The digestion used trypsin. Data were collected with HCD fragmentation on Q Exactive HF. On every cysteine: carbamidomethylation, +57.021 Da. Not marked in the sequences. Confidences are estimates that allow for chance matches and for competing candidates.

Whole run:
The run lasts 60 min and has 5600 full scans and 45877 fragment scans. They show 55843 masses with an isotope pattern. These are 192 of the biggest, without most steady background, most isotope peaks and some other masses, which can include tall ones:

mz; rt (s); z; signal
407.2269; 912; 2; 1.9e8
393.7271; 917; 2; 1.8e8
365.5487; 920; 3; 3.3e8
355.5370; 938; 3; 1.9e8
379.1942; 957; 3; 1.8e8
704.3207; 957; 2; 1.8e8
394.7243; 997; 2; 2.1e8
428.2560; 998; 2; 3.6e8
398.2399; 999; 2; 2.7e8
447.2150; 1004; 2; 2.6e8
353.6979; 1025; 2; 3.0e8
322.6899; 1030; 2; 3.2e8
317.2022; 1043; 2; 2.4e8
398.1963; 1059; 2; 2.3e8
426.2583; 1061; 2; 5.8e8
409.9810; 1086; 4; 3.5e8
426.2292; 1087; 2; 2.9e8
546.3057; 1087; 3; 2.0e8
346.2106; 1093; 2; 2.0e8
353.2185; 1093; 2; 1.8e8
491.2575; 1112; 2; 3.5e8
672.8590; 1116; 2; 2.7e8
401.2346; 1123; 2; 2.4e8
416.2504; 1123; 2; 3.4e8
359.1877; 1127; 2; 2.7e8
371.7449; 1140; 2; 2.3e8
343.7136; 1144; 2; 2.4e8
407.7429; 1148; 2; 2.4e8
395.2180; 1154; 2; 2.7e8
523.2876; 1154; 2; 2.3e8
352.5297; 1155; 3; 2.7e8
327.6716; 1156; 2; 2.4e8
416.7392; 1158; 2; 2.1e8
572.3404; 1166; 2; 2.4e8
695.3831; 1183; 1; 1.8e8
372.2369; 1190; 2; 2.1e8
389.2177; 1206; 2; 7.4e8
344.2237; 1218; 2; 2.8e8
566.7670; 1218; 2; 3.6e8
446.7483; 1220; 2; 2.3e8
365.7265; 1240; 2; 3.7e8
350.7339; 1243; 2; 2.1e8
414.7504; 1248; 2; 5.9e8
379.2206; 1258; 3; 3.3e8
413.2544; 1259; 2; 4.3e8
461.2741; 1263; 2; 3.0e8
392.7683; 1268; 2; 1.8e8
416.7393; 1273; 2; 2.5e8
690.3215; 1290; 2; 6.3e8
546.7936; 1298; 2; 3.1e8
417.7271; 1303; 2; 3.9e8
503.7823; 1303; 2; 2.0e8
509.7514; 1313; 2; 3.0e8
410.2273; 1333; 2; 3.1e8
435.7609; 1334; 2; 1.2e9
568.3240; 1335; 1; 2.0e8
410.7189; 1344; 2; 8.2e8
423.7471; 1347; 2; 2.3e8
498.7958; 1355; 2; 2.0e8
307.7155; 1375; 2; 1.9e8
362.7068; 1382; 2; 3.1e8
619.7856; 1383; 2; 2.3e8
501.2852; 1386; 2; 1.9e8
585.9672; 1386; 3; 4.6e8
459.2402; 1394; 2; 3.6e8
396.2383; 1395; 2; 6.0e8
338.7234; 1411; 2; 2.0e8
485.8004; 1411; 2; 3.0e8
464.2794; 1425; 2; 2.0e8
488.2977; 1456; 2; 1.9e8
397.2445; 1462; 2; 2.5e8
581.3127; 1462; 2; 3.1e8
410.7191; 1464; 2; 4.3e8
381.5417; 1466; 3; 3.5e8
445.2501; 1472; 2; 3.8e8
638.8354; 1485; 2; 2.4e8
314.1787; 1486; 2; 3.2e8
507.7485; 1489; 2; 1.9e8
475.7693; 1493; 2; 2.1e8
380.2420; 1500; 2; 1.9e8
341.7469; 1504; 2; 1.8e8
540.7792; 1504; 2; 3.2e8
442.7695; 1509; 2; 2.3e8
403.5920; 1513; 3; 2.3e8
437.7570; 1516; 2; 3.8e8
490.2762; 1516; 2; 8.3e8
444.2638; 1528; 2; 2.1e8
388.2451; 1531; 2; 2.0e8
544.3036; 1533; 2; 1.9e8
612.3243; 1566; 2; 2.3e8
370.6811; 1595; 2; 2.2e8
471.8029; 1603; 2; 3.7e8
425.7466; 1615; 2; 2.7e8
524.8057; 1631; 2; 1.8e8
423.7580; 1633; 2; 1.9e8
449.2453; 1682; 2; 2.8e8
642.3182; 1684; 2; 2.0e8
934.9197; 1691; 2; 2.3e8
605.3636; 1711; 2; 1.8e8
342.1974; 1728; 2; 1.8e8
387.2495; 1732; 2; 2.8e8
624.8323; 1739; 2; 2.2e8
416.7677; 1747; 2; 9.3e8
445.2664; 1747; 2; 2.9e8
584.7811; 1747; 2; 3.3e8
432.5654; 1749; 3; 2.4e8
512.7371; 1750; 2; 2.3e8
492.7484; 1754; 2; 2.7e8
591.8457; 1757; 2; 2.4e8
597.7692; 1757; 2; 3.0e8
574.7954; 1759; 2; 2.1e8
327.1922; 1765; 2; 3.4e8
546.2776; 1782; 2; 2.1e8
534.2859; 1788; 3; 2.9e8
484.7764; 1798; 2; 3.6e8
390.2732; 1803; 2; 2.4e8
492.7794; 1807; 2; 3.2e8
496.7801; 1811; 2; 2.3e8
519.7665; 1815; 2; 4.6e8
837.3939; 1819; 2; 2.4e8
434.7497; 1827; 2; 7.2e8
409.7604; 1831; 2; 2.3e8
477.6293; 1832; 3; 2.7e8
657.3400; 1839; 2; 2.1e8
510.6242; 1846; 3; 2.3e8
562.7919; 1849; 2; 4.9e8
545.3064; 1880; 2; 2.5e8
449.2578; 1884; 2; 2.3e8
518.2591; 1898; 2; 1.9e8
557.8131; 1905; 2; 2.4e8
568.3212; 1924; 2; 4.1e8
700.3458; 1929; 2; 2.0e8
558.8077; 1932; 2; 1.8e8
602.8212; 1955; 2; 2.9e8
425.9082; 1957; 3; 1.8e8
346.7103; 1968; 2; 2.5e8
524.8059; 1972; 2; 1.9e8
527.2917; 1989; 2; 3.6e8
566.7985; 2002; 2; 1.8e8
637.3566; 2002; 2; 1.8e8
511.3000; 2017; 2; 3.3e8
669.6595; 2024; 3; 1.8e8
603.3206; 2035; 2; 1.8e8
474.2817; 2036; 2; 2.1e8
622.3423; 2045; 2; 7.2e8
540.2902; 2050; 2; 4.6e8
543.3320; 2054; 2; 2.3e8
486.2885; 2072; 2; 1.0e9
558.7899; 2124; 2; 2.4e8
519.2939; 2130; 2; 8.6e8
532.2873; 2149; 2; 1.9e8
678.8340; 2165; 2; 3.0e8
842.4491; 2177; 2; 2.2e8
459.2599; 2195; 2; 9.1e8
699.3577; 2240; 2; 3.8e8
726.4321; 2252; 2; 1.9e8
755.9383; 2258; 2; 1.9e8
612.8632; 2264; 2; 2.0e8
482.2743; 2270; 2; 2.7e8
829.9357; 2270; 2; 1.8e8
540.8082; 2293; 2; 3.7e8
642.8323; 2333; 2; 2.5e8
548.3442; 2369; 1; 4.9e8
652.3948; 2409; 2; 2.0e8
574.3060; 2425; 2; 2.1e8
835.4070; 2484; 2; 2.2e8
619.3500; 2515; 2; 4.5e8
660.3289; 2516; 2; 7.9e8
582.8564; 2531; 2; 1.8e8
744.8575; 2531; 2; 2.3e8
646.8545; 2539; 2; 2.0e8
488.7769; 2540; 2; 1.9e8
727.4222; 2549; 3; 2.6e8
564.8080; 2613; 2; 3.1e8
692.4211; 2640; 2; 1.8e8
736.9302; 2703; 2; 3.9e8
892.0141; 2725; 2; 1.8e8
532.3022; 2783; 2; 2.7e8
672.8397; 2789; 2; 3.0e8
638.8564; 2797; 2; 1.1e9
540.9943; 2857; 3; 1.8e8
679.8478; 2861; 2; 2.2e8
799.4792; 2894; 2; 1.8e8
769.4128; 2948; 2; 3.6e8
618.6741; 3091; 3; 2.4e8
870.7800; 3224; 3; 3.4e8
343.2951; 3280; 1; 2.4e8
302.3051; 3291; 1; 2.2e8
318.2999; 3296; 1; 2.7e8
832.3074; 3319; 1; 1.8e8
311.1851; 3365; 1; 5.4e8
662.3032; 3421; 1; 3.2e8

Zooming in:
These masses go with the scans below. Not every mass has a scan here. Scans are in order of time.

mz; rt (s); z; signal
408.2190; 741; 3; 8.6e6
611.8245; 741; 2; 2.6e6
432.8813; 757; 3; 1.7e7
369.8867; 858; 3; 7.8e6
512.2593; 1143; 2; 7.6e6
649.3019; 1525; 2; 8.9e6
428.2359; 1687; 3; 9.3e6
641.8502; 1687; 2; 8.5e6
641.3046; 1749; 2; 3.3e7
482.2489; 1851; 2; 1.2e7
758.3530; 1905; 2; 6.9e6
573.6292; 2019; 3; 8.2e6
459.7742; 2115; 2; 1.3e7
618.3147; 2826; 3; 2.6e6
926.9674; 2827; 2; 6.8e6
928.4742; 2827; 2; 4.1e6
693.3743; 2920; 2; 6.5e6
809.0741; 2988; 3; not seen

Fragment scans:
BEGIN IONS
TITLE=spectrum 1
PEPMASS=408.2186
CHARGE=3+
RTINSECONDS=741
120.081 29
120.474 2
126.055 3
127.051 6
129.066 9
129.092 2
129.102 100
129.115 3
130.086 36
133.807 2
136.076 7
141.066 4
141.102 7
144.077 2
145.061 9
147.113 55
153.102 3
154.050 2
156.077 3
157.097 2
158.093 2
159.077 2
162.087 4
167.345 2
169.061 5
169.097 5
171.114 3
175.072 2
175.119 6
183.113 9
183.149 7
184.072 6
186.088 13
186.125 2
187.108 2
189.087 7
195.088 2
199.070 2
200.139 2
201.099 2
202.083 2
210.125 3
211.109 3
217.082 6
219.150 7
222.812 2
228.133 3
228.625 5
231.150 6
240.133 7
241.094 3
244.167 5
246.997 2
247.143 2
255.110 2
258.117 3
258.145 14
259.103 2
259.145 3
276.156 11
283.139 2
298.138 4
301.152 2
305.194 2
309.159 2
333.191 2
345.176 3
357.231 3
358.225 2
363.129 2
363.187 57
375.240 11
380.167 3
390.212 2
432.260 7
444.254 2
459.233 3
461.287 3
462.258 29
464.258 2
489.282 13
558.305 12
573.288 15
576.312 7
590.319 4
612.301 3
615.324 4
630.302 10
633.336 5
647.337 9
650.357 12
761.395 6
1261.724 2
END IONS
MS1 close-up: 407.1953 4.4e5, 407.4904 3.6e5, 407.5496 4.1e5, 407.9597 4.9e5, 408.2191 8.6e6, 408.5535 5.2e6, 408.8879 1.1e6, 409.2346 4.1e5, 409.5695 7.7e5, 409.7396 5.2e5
Rank 1: KFVGGSGQVSEK (high, 99%)
Identified fragments: 129.102 y(1)-18, 363.187 y(3), 147.113 y(1), 130.086 y(1)-17, 462.258 y(4), 120.081 imm. F, 573.288 y(5)-17, 258.145 y(2)-18, 186.088 int(GQ), 489.282 b(5), 558.305 b(6)-18, 375.240 b(3), 276.156 y(2), 145.061 int(GS), 647.337 y(6), 189.087 int(SE-28), 432.260 b(4), 576.312 b(6), 219.150 int(FV-28), 217.082 int(SE), 184.072 int(GGS-18), 127.051 int(GS-18), 761.395 b(8), 633.336 b(7), 169.097 int(VS-18), 590.319 y(5), 615.324 b(7)-18, 259.145 b(2)-17, 461.287 a(5), 357.231 b(3)-18, 345.176 y(3)-18, 228.133 int(QV), 200.139 int(QV-28), 187.108 int(VS), 247.143 int(FV), 301.152 int(VGGS), 259.103 int(GGSG), 158.093 int(GQ-28), 199.070 int(SE-18), 202.083 int(GGS), 157.097 int(VG)

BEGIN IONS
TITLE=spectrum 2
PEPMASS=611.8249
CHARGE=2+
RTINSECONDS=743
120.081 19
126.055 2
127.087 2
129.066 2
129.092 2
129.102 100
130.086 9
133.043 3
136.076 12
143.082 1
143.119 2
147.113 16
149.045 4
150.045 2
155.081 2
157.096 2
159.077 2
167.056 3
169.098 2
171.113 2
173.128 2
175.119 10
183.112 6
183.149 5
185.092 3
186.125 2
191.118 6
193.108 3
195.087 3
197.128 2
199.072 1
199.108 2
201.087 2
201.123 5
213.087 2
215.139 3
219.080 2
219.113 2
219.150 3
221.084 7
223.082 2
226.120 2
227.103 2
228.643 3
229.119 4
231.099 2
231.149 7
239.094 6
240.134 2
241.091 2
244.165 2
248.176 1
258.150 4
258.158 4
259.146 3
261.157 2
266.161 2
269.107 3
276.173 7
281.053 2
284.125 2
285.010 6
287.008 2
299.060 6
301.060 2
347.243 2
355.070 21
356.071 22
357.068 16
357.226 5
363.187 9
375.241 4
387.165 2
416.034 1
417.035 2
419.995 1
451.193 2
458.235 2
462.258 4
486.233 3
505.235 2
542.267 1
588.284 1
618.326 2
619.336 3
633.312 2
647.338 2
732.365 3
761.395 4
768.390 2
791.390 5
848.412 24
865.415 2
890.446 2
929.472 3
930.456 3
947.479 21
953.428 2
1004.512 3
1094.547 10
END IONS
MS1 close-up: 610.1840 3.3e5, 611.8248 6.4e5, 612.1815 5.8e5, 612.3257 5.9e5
Same neutral mass as scan 1, in a different charge state and at about the same time. Shared peaks include scan 1's b(3), b(8), y(1), y(3), y(4) and y(6).
Rank 1: KFVGGSGQVSEK (high, 99%)
Identified fragments: 129.102 y(1)-18, 848.412 y(9), 120.081 imm. F, 147.113 y(1), 1094.547 y(11), 130.086 y(1)-17, 363.187 y(3), 276.173 b(2), 357.226 b(3)-18, 791.390 y(8), 462.258 y(4), 375.241 b(3), 258.150 y(2)-18, 258.158 b(2)-18, 761.395 b(8), 930.456 b(10)-17, 259.146 b(2)-17, 929.472 b(10)-18, 347.243 a(3), 647.338 y(6), 248.176 a(2)

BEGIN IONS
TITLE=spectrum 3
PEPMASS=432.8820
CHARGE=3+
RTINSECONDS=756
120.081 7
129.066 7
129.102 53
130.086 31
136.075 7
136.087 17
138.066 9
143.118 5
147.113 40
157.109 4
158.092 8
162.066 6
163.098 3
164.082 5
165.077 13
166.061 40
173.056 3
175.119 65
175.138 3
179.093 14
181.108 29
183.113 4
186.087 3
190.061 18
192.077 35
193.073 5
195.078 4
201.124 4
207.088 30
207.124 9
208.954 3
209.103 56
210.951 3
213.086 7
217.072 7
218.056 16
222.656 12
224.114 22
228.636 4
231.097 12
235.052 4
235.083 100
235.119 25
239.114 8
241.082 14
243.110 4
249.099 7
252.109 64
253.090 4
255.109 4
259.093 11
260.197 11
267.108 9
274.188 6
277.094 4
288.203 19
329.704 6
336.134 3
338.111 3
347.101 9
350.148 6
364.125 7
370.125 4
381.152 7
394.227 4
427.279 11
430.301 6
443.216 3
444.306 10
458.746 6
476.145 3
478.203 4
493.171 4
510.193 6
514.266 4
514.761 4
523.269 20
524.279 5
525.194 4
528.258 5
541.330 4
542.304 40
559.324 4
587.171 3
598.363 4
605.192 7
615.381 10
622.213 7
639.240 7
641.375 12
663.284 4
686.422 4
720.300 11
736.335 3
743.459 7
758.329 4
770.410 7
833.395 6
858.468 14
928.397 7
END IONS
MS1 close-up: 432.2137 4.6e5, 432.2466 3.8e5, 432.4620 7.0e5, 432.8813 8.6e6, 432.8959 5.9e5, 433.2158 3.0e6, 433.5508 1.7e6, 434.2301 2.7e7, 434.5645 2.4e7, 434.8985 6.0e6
Rank 1: NHEEEVDRLR (high, 99%)
Identified fragments: 235.083 b(2)-17, 175.119 y(1), 252.109 b(2), 542.304 y(4)-17, 224.114 a(2), 523.269 y(8)^2+, 288.203 y(2), 641.375 y(5)-17, 222.656 y(3)^2+, 427.279 y(3)-17, 720.300 b(6)-18, 444.306 y(3), 158.092 y(1)-17, 364.125 b(3)-17, 381.152 b(3), 770.410 y(6)-17, 639.240 b(5), 622.213 b(5)-17, 458.746 y(7)^2+, 510.193 b(4), 329.704 y(5)^2+, 525.194 int(HEEE), 493.171 b(4)-17, 157.109 y(1)-18, 514.266 y(8)-18^2+, 394.227 y(6)^2+

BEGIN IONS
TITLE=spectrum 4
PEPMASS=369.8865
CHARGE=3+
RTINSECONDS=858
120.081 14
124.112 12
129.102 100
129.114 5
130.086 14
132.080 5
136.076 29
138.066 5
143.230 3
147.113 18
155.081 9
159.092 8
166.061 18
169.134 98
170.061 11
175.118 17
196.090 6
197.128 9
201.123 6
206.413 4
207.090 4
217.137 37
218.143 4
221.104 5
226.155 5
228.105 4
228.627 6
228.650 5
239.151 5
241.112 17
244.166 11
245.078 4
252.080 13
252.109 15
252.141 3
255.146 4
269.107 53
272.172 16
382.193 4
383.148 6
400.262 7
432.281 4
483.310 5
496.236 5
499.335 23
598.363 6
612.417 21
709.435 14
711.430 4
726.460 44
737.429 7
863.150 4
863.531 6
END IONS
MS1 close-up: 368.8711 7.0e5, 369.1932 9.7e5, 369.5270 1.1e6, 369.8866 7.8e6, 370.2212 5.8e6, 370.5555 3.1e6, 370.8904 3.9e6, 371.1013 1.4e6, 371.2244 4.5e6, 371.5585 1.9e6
Rank 1: LMHNLVRPK (high, 99%)
Identified fragments: 129.102 y(1)-18, 726.460 y(6), 217.137 a(2), 499.335 y(4), 612.417 y(5), 147.113 y(1), 709.435 y(6)-17, 130.086 y(1)-17, 244.166 y(2), 400.262 y(3), 383.148 int(MHN), 863.531 y(7), 226.155 y(2)-18, 496.236 b(4), 129.114 imm. R, 382.193 b(3)

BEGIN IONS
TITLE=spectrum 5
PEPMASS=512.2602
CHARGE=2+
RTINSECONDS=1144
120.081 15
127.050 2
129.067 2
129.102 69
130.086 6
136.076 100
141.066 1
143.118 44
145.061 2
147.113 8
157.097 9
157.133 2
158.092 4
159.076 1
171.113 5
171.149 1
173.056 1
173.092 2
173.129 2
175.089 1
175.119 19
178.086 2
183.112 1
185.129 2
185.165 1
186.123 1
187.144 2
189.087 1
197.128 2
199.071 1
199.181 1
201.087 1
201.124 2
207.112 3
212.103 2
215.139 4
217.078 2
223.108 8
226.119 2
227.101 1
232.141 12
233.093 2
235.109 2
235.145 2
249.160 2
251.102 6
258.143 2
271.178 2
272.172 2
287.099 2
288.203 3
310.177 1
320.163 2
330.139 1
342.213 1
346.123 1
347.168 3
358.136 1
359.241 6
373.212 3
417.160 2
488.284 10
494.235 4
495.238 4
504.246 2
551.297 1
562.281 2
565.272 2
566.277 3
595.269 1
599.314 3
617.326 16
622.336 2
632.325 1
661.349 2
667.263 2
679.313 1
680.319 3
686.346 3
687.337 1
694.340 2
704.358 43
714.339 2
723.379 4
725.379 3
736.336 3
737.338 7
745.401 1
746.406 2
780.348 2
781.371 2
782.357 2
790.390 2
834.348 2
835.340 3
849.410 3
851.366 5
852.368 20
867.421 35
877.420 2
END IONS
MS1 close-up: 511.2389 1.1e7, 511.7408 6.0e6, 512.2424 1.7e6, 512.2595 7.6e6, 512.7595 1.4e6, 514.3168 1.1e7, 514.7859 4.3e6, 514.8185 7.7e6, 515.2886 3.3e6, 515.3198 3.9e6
Rank 1: GVYSEEALR (high, 98%)
Identified fragments: 136.076 imm. Y, 129.102 a(2), 704.358 y(6), 867.421 y(7), 175.119 y(1), 617.326 y(5), 488.284 y(4), 157.097 b(2), 223.108 int(YS-28), 359.241 y(3), 251.102 int(YS), 158.092 y(1)-17, 686.346 y(6)-18, 599.314 y(5)-18, 288.203 y(2), 233.093 int(YS-18), 185.129 int(AL), 157.133 int(AL-28), 271.178 y(2)-17, 173.092 int(EA-28), 320.163 b(3), 417.160 int(SEEA), 687.337 y(6)-17, 342.213 y(3)-17, 346.123 int(SEE), 201.087 int(EA)

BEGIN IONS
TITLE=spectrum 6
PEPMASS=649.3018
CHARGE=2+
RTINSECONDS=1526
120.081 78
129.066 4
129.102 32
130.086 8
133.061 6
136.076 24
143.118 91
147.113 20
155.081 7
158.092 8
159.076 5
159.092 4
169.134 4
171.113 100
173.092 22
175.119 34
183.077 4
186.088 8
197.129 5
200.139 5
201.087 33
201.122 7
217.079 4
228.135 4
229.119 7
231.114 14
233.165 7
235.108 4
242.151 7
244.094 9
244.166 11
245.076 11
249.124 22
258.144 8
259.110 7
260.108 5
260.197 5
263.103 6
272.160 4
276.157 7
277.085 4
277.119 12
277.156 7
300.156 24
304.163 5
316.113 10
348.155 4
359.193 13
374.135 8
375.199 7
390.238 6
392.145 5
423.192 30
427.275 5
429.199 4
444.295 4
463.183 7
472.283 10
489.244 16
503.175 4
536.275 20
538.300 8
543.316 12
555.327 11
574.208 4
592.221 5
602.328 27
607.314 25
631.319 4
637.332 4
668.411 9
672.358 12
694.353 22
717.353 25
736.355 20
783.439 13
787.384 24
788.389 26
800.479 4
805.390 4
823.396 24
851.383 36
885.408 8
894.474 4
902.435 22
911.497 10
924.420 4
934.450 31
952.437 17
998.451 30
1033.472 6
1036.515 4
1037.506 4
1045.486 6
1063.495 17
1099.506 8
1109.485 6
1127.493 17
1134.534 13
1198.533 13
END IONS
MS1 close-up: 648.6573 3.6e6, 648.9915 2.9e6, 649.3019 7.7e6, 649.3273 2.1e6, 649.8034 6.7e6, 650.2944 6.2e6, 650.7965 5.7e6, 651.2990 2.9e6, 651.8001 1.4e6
Rank 1: VAEFDEALM[Oxidation]EK (high, 99%)
Identified fragments: 171.113 b(2), 143.118 a(2), 120.081 imm. F, 851.383 y(7), 129.102 y(1)-18, 934.450 y(8)-64, 423.192 y(3), 998.451 y(8), 607.314 y(5), 300.156 b(3), 787.384 y(7)-64, 536.275 y(4), 736.355 y(6), 147.113 y(1), 1127.493 y(9), 1063.495 y(9)-64, 1198.533 y(10), 359.193 y(3)-64, 1134.534 y(10)-64, 672.358 y(6)-64, 543.316 y(5)-64, 316.113 int(DEA), 130.086 y(1)-17, 374.135 int(EFD-18), 258.144 y(2)-18, 276.157 y(2), 463.183 int(AEFD), 1109.485 y(9)-18, 304.163 y(5)^2+, 392.145 int(EFD), 348.155 int(AEF), 429.199 int(DEAL), 272.160 a(3)

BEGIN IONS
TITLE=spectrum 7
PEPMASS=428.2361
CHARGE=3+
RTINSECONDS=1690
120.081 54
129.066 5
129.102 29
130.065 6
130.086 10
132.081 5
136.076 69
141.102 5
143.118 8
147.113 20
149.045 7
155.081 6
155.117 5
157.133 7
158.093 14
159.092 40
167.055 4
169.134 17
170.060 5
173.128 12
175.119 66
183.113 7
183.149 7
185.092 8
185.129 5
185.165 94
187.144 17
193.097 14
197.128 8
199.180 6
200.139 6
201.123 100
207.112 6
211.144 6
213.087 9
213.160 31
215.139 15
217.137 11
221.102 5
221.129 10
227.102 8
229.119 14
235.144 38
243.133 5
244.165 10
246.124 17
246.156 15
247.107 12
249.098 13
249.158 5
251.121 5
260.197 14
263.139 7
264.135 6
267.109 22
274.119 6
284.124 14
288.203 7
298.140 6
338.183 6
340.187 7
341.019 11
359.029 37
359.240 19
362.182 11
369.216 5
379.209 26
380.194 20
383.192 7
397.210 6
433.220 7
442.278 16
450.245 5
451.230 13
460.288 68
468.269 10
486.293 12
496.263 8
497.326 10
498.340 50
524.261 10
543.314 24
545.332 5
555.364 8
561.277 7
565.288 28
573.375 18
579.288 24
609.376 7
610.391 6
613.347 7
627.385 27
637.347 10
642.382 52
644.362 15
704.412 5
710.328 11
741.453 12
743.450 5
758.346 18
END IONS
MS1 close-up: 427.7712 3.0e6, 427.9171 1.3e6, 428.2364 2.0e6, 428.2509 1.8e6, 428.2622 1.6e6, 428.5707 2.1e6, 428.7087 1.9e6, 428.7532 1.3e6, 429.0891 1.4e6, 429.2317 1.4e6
Rank 1: EHLAQMLTIAR (high, 99%)
Identified fragments: 460.288 y(4), 175.119 y(1), 579.288 b(5), 267.109 b(2), 380.194 b(3), 359.240 y(3), 573.375 y(5), 442.278 y(4)-18, 246.156 y(2), 158.093 y(1)-17, 249.098 b(2)-18, 451.230 b(4), 710.328 b(6), 362.182 b(3)-18, 555.364 y(5)-18, 561.277 b(5)-18, 433.220 b(4)-18, 704.412 y(6), 450.245 int(HLAQ)

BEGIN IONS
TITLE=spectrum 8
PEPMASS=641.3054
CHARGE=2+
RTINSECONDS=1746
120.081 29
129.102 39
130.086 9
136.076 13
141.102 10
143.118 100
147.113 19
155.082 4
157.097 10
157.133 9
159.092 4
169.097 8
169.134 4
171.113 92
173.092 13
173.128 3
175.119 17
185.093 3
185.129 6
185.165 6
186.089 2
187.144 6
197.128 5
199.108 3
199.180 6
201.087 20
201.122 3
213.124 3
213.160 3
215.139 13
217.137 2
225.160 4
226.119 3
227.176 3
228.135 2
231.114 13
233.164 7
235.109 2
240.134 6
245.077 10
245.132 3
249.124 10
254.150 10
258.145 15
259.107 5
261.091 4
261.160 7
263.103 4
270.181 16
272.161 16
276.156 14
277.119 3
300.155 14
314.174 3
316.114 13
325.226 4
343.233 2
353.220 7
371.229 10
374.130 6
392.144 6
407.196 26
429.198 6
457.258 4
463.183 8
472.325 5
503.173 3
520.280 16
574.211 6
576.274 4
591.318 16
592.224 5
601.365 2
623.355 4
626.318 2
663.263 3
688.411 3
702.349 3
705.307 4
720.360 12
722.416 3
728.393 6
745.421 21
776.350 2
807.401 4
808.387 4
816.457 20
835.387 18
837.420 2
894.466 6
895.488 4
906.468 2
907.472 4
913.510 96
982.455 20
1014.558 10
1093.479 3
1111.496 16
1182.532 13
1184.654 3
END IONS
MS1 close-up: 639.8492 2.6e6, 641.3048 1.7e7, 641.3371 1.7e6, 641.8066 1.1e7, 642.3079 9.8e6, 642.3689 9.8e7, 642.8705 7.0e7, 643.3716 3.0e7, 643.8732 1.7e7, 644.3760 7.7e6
Compared with scan 6, this peptide measures about 15.99 Da lighter. The peaks in common include scan 6's b(2), b(3), y(1) and y(2). Moved by the same mass: scan 6's y(3) to 407.196, y(4) to 520.280, y(5) to 591.318, y(6) to 720.360, y(7) to 835.387.
Rank 1: VAEFDEALMEK (high, 99%)
Identified fragments: 143.118 a(2), 171.113 b(2), 129.102 y(1)-18, 120.081 imm. F, 407.196 y(3), 982.455 y(8), 201.087 int(AE), 147.113 y(1), 835.387 y(7), 520.280 y(4), 1111.496 y(9), 272.161 a(3), 591.318 y(5), 258.145 y(2)-18, 276.156 y(2), 300.155 b(3), 173.092 int(AE-28), 316.114 int(DEA), 1182.532 y(10), 720.360 y(6), 249.124 int(EF-28), 245.077 int(DE), 130.086 y(1)-17, 157.133 int(AL-28), 463.183 int(AEFD), 392.144 int(EFD), 429.198 int(DEAL), 185.129 int(AL), 259.107 int(EF-18), 263.103 int(FD), 261.091 int(ME), 1093.479 y(9)-18, 702.349 y(6)-18, 314.174 int(EAL), 245.132 int(LM), 277.119 int(EF), 217.137 int(LM-28), 235.109 int(FD-28)

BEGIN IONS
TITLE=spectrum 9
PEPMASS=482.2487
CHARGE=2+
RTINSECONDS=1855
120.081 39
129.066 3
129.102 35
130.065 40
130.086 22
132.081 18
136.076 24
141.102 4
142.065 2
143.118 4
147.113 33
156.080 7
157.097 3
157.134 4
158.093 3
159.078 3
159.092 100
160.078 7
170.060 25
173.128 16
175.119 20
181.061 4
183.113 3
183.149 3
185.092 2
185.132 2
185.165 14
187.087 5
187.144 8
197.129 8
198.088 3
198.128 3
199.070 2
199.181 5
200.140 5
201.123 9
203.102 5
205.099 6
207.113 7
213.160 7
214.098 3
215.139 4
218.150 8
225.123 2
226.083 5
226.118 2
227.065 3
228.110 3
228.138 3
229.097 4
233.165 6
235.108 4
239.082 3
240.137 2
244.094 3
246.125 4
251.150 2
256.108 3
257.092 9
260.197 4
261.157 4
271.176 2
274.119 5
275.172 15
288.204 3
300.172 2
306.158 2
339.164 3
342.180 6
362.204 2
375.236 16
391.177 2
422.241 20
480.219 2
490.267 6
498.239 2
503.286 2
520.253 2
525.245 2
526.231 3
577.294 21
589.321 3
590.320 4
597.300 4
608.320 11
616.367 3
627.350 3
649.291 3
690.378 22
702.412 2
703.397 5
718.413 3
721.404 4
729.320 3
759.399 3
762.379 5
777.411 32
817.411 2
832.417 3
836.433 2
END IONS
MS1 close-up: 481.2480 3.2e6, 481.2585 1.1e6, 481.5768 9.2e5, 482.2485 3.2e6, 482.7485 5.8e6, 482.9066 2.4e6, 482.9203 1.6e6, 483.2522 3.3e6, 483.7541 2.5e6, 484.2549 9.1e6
Rank 1: WSLSDSLR (high, 99%)
Identified fragments: 159.092 imm. W, 777.411 y(7), 690.378 y(6), 577.294 y(5), 175.119 y(1), 375.236 y(3), 490.267 y(4), 274.119 b(2), 246.125 a(2), 288.204 y(2), 256.108 b(2)-18, 158.093 y(1)-17, 759.399 y(7)-18, 271.176 y(2)-17

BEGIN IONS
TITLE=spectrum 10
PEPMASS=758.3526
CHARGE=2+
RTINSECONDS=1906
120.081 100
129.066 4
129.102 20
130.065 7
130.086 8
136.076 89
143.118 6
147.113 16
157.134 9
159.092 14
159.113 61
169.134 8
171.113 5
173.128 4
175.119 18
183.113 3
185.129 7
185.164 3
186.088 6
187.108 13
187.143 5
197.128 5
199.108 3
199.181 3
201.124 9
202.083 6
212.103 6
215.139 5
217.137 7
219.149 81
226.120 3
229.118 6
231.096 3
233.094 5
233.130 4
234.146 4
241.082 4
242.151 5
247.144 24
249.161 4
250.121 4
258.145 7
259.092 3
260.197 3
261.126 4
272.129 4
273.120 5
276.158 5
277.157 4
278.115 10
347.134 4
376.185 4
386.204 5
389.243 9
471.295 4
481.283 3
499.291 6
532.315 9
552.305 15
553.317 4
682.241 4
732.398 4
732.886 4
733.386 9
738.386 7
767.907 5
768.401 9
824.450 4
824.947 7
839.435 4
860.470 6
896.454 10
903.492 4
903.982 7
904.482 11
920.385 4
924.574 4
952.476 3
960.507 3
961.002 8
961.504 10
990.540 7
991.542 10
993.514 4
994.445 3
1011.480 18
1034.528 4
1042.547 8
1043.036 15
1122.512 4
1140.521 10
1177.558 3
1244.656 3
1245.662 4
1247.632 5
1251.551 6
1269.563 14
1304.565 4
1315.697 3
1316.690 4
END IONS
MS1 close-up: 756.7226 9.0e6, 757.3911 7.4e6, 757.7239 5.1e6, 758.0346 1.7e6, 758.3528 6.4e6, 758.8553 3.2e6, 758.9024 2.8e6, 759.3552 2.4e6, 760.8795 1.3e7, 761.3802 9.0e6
Rank 1: FVEEN[Deamidated]GTWYLEK (high, 99%)
Identified fragments: 120.081 imm. F, 136.076 imm. Y, 219.149 a(2), 247.144 b(2), 129.102 y(1)-18, 1011.480 y(8), 147.113 y(1), 552.305 y(4), 1269.563 y(10), 159.092 imm. W, 1140.521 y(9), 896.454 y(7), 389.243 y(3), 201.124 int(VE-28), 130.086 y(1)-17, 738.386 y(5), 258.145 y(2)-18, 229.118 int(VE), 1251.551 y(10)-18, 276.158 y(2), 376.185 b(3), 1122.512 y(9)-18, 241.082 int(EE-18), 277.157 int(YL), 249.161 int(YL-28), 839.435 y(6), 231.096 int(EE-28), 259.092 int(EE), 994.445 y(8)-17

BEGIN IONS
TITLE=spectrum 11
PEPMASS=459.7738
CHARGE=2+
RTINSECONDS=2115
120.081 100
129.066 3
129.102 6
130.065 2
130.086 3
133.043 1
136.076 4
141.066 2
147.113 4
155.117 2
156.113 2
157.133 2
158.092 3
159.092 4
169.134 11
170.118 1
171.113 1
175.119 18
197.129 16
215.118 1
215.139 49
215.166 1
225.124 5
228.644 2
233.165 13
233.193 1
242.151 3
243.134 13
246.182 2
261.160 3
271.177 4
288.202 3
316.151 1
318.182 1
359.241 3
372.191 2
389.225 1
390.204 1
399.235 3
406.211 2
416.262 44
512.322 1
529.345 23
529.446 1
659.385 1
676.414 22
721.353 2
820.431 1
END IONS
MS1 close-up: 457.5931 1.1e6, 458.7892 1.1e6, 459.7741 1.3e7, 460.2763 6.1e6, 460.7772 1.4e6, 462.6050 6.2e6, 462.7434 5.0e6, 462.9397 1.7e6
Rank 1: ELFLGALR (fairly high, 95%)
Identified fragments: 120.081 imm. F, 215.139 a(2), 416.262 y(4), 529.345 y(5), 676.414 y(6), 175.119 y(1), 243.134 b(2), 233.165 int(LF-28), 225.124 b(2)-18, 271.177 y(2)-17, 158.092 y(1)-17, 359.241 y(3), 242.151 int(LGA), 261.160 int(LF), 288.202 y(2), 399.235 y(4)-17, 129.066 int(GA), 372.191 b(3)-18, 318.182 int(FLG), 659.385 y(6)-17, 390.204 b(3), 171.113 int(LG), 512.322 y(5)-17

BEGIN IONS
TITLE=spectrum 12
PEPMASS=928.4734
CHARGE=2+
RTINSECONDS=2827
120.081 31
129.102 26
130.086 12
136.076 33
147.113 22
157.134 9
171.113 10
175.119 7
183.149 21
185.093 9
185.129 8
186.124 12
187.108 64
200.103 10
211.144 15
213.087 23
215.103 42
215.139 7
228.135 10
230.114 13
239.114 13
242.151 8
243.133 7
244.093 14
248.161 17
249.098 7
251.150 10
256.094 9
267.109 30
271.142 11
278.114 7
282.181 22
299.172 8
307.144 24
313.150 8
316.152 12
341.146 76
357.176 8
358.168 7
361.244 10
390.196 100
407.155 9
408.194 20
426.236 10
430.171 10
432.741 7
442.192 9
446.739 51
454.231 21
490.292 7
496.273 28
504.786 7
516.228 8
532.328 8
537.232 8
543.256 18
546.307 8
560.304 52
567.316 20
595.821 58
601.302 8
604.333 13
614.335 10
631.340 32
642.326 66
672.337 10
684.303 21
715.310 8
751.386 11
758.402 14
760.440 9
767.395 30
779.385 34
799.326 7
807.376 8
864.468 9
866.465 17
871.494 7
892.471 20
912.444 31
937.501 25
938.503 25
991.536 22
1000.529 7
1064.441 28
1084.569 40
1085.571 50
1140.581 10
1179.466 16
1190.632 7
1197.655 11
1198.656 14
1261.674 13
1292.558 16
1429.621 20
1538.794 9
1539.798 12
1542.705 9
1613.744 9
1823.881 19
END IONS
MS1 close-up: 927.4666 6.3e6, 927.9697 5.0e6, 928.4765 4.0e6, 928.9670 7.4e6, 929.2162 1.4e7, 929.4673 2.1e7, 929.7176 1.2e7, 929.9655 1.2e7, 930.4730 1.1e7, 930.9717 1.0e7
Rank 1: DVTPDQIFAVYNELTK selected as M+3 (high, 99%)
Identified fragments: 341.146 int(PDQ), 187.108 a(2), 1085.571 y(9) M+1, 215.103 b(2), 1084.569 y(9), 136.076 imm. Y, 120.081 imm. F, 767.395 y(6), 129.102 y(1)-18, 938.503 y(8) M+1, 937.501 y(8), 147.113 y(1), 454.231 int(PDQI), 866.465 y(7), 248.161 y(2), 1198.656 y(10) M+1, 604.333 y(5), 130.086 y(1)-17, 316.152 b(3), 1197.655 y(10), 672.337 int(PDQIFA), 361.244 y(3), 442.192 int(TPDQ), 407.155 int(YNE), 601.302 int(PDQIF), 357.176 int(DQI), 490.292 y(4)

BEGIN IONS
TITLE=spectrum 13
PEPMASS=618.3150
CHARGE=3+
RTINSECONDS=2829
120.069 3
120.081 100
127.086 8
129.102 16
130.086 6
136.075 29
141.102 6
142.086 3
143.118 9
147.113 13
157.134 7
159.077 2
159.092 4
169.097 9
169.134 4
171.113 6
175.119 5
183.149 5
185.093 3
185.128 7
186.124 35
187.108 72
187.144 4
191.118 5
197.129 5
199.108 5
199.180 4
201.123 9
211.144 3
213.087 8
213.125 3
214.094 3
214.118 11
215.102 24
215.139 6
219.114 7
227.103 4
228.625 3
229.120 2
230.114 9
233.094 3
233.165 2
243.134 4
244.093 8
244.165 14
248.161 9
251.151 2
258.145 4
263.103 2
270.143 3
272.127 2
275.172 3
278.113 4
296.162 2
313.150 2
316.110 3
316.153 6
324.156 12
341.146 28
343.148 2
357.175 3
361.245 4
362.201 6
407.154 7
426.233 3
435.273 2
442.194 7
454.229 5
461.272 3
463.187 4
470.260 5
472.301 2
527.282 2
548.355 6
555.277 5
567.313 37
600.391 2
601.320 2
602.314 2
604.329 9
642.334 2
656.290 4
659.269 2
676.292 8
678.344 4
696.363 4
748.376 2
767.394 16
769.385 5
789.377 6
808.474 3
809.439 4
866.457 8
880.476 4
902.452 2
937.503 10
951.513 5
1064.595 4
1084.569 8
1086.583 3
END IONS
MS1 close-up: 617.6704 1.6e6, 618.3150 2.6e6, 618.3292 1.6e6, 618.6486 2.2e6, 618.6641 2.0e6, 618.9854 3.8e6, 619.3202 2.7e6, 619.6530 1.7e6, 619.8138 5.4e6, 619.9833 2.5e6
Rank 1: DVTPDQIFAVYNELTK (high, 99%)
Identified fragments: 120.081 imm. F, 187.108 a(2), 136.075 imm. Y, 341.146 int(PDQ), 215.102 b(2), 129.102 y(1)-18, 767.394 y(6), 147.113 y(1), 937.503 y(8), 143.118 int(AV-28), 604.329 y(5), 248.161 y(2), 201.123 int(VT), 213.087 int(PD), 244.093 int(DQ), 1084.569 y(9), 866.457 y(7), 407.154 int(YNE), 219.114 int(FA), 442.194 int(TPDQ), 130.086 y(1)-17, 171.113 int(AV), 215.139 int(LT), 316.153 b(3), 191.118 int(FA-28), 454.229 int(PDQI), 197.129 int(LT-18), 199.108 int(TP), 278.113 int(YN), 656.290 b(6), 243.134 int(EL), 361.245 y(3), 187.144 int(LT-28), 357.175 int(DQI), 185.093 int(PD-28)
Likely co-fragmented peptide: NVFDEAILAALEPPEPK (3+), giving 214.118 b(2), 244.165 y(2), 470.260 y(4), 567.313 y(5), 676.292 b(6), 789.377 b(7), 809.439 y(7), 880.476 y(8), 951.513 y(9), 1064.595 y(10)

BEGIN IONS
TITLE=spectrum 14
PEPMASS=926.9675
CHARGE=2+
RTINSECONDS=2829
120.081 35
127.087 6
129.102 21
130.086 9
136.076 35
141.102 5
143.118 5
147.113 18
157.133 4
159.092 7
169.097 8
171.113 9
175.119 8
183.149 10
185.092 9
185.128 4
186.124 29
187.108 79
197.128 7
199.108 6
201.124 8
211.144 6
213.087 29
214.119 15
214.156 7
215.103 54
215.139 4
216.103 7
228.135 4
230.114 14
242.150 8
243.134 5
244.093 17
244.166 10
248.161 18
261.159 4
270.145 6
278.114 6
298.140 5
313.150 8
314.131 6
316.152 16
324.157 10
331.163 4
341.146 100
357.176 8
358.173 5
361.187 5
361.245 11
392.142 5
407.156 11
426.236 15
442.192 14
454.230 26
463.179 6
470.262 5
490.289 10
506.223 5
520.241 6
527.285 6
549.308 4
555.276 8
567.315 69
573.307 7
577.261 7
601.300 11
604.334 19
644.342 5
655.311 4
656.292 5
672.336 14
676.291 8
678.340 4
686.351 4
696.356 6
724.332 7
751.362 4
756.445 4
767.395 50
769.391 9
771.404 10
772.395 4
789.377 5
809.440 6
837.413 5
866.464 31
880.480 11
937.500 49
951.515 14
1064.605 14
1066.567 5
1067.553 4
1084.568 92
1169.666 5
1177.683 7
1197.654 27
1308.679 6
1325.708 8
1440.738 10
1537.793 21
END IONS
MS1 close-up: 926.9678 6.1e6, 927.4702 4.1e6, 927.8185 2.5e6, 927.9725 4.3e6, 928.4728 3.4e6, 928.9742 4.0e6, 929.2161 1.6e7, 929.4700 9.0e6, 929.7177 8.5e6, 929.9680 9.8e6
Same neutral mass as scan 13, in a different charge state and at about the same time. Recurring here: that scan's y(1), y(2), y(3), y(5), y(6), y(7), y(8) and y(9).
Rank 1: DVTPDQIFAVYNELTK (high, 99%)
Identified fragments: 341.146 int(PDQ), 1084.568 y(9), 187.108 a(2), 215.103 b(2), 767.395 y(6), 937.500 y(8), 136.076 imm. Y, 120.081 imm. F, 866.464 y(7), 213.087 int(PD), 1197.654 y(10), 454.230 int(PDQI), 129.102 y(1)-18, 1537.793 y(13), 604.334 y(5), 147.113 y(1), 248.161 y(2), 244.093 int(DQ), 316.152 b(3), 442.192 int(TPDQ), 672.336 int(PDQIFA), 601.300 int(PDQIF), 361.245 y(3), 407.156 int(YNE), 490.289 y(4), 1440.738 y(12), 185.092 int(PD-28), 171.113 int(AV), 130.086 y(1)-17, 357.176 int(DQI), 1325.708 y(11), 242.150 int(QI), 201.124 int(VT), 216.103 b(2) M+1, 214.156 int(QI-28), 197.128 int(LT-18), 278.114 int(YN), 1308.679 y(11)-17, 199.108 int(TP), 520.241 int(YNEL), 1066.567 y(9)-18, 656.292 b(6), 143.118 int(AV-28), 243.134 int(EL), 298.140 b(3)-18, 506.223 int(VYNE), 751.362 b(7)-18, 215.139 int(LT), 261.159 int(IF)

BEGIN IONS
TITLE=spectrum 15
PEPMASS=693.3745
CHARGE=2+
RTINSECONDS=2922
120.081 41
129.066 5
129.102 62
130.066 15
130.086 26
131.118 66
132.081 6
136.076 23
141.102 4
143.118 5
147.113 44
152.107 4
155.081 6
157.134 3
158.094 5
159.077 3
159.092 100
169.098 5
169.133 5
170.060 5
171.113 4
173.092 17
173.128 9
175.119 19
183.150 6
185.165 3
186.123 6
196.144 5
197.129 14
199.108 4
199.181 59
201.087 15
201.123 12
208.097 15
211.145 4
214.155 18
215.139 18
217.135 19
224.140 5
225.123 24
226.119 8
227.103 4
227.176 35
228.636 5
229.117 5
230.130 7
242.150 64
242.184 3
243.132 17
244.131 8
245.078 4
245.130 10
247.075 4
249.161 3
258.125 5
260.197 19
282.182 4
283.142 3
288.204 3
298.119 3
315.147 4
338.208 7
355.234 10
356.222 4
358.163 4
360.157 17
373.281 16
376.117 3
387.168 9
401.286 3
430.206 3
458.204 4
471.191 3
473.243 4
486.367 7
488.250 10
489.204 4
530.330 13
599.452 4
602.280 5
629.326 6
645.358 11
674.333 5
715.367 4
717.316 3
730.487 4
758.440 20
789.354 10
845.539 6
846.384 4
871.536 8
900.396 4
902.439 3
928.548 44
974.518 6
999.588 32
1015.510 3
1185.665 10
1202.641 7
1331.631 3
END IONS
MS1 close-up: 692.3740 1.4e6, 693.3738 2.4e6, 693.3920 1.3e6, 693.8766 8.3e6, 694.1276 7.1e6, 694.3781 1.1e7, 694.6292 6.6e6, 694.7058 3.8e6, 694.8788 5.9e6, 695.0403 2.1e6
Rank 1: AEWAGLLDELLR (high, 99%)
Identified fragments: 159.092 imm. W, 928.548 y(8), 999.588 y(9), 758.440 y(6), 175.119 y(1), 173.092 a(2), 201.087 b(2), 530.330 y(4), 645.358 y(5), 1185.665 y(10), 387.168 b(3), 871.536 y(7), 158.094 y(1)-17, 358.163 int(LDE), 315.147 int(WAG), 458.204 b(4), 288.204 y(2), 430.206 a(4), 401.286 y(3)
Likely co-fragmented peptide: LQLLEPFDKWDGKDLEDMLILIK (4+), giving 147.113 y(1), 242.150 b(2), 260.197 y(2), 355.234 b(3), 373.281 y(3), 486.367 y(4), 599.452 y(5), 730.487 y(6)

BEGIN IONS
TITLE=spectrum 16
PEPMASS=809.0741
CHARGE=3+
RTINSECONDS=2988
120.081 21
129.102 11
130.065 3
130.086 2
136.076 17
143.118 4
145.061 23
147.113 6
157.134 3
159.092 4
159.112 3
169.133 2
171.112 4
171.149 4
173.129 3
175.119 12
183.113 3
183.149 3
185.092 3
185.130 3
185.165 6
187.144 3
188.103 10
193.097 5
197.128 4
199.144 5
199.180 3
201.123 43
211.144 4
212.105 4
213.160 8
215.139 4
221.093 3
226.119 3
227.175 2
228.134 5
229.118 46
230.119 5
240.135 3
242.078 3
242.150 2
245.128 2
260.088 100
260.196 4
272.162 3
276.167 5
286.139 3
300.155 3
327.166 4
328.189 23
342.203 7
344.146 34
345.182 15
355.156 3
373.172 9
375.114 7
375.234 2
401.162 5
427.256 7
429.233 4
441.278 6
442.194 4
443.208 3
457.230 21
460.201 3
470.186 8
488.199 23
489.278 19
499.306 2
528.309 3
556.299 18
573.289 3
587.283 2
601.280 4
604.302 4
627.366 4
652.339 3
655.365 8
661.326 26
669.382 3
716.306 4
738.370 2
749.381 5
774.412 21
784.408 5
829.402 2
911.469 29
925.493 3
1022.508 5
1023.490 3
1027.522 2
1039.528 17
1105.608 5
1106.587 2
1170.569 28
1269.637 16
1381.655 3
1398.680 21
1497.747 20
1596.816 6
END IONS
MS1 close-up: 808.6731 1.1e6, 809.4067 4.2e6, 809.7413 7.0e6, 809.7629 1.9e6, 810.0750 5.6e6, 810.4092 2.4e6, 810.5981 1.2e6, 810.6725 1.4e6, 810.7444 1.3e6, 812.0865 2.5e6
Rank 1: SGDIDIDLVVEVMQHLGDNVTR (high, 99%)
Identified fragments: 260.088 b(3), 229.118 int(DI), 201.123 int(VT), 344.146 int(DID), 911.469 y(8), 1170.569 y(10), 661.326 y(6), 145.061 b(2), 328.189 int(DLV), 488.199 b(5), 1398.680 y(12), 457.230 int(DIDI), 774.412 y(7), 1497.747 y(13), 489.278 y(4), 1039.528 y(9), 1269.637 y(11), 175.119 y(1), 373.172 b(4), 470.186 b(5)-18, 213.160 int(LV), 427.256 int(DLVV), 342.203 int(IDI), 185.165 int(LV-28), 1596.816 y(14), 199.144 int(VV), 276.167 y(2), 1022.508 y(9)-17, 749.381 y(13)^2+, 604.302 y(5), 171.112 int(LG), 601.280 b(6), 143.118 int(LG-28), 716.306 b(7), 171.149 int(VV-28), 183.113 int(VT-18), 573.289 a(6), 173.129 int(VT-28), 286.139 int(GDI), 460.201 a(5), 242.078 b(3)-18, 1381.655 y(12)-17, 1027.522 b(10), 587.283 y(5)-17, 375.234 y(3)

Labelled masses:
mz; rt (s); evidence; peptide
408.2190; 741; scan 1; KFVGGSGQVSEK
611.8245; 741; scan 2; KFVGGSGQVSEK
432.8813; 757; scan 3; NHEEEVDRLR
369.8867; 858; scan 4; LMHNLVRPK
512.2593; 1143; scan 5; GVYSEEALR
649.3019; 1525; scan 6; VAEFDEALM[Oxidation]EK
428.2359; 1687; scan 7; EHLAQMLTIAR
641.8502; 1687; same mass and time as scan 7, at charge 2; EHLAQMLTIAR
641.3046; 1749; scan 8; VAEFDEALMEK
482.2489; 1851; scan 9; WSLSDSLR
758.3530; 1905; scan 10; FVEEN[Deamidated]GTWYLEK
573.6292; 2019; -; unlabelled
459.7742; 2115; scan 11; ELFLGALR
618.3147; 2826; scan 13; DVTPDQIFAVYNELTK
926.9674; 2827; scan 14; DVTPDQIFAVYNELTK
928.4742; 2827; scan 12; DVTPDQIFAVYNELTK selected as M+3
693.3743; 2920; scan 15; AEWAGLLDELLR
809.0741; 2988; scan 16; SGDIDIDLVVEVMQHLGDNVTR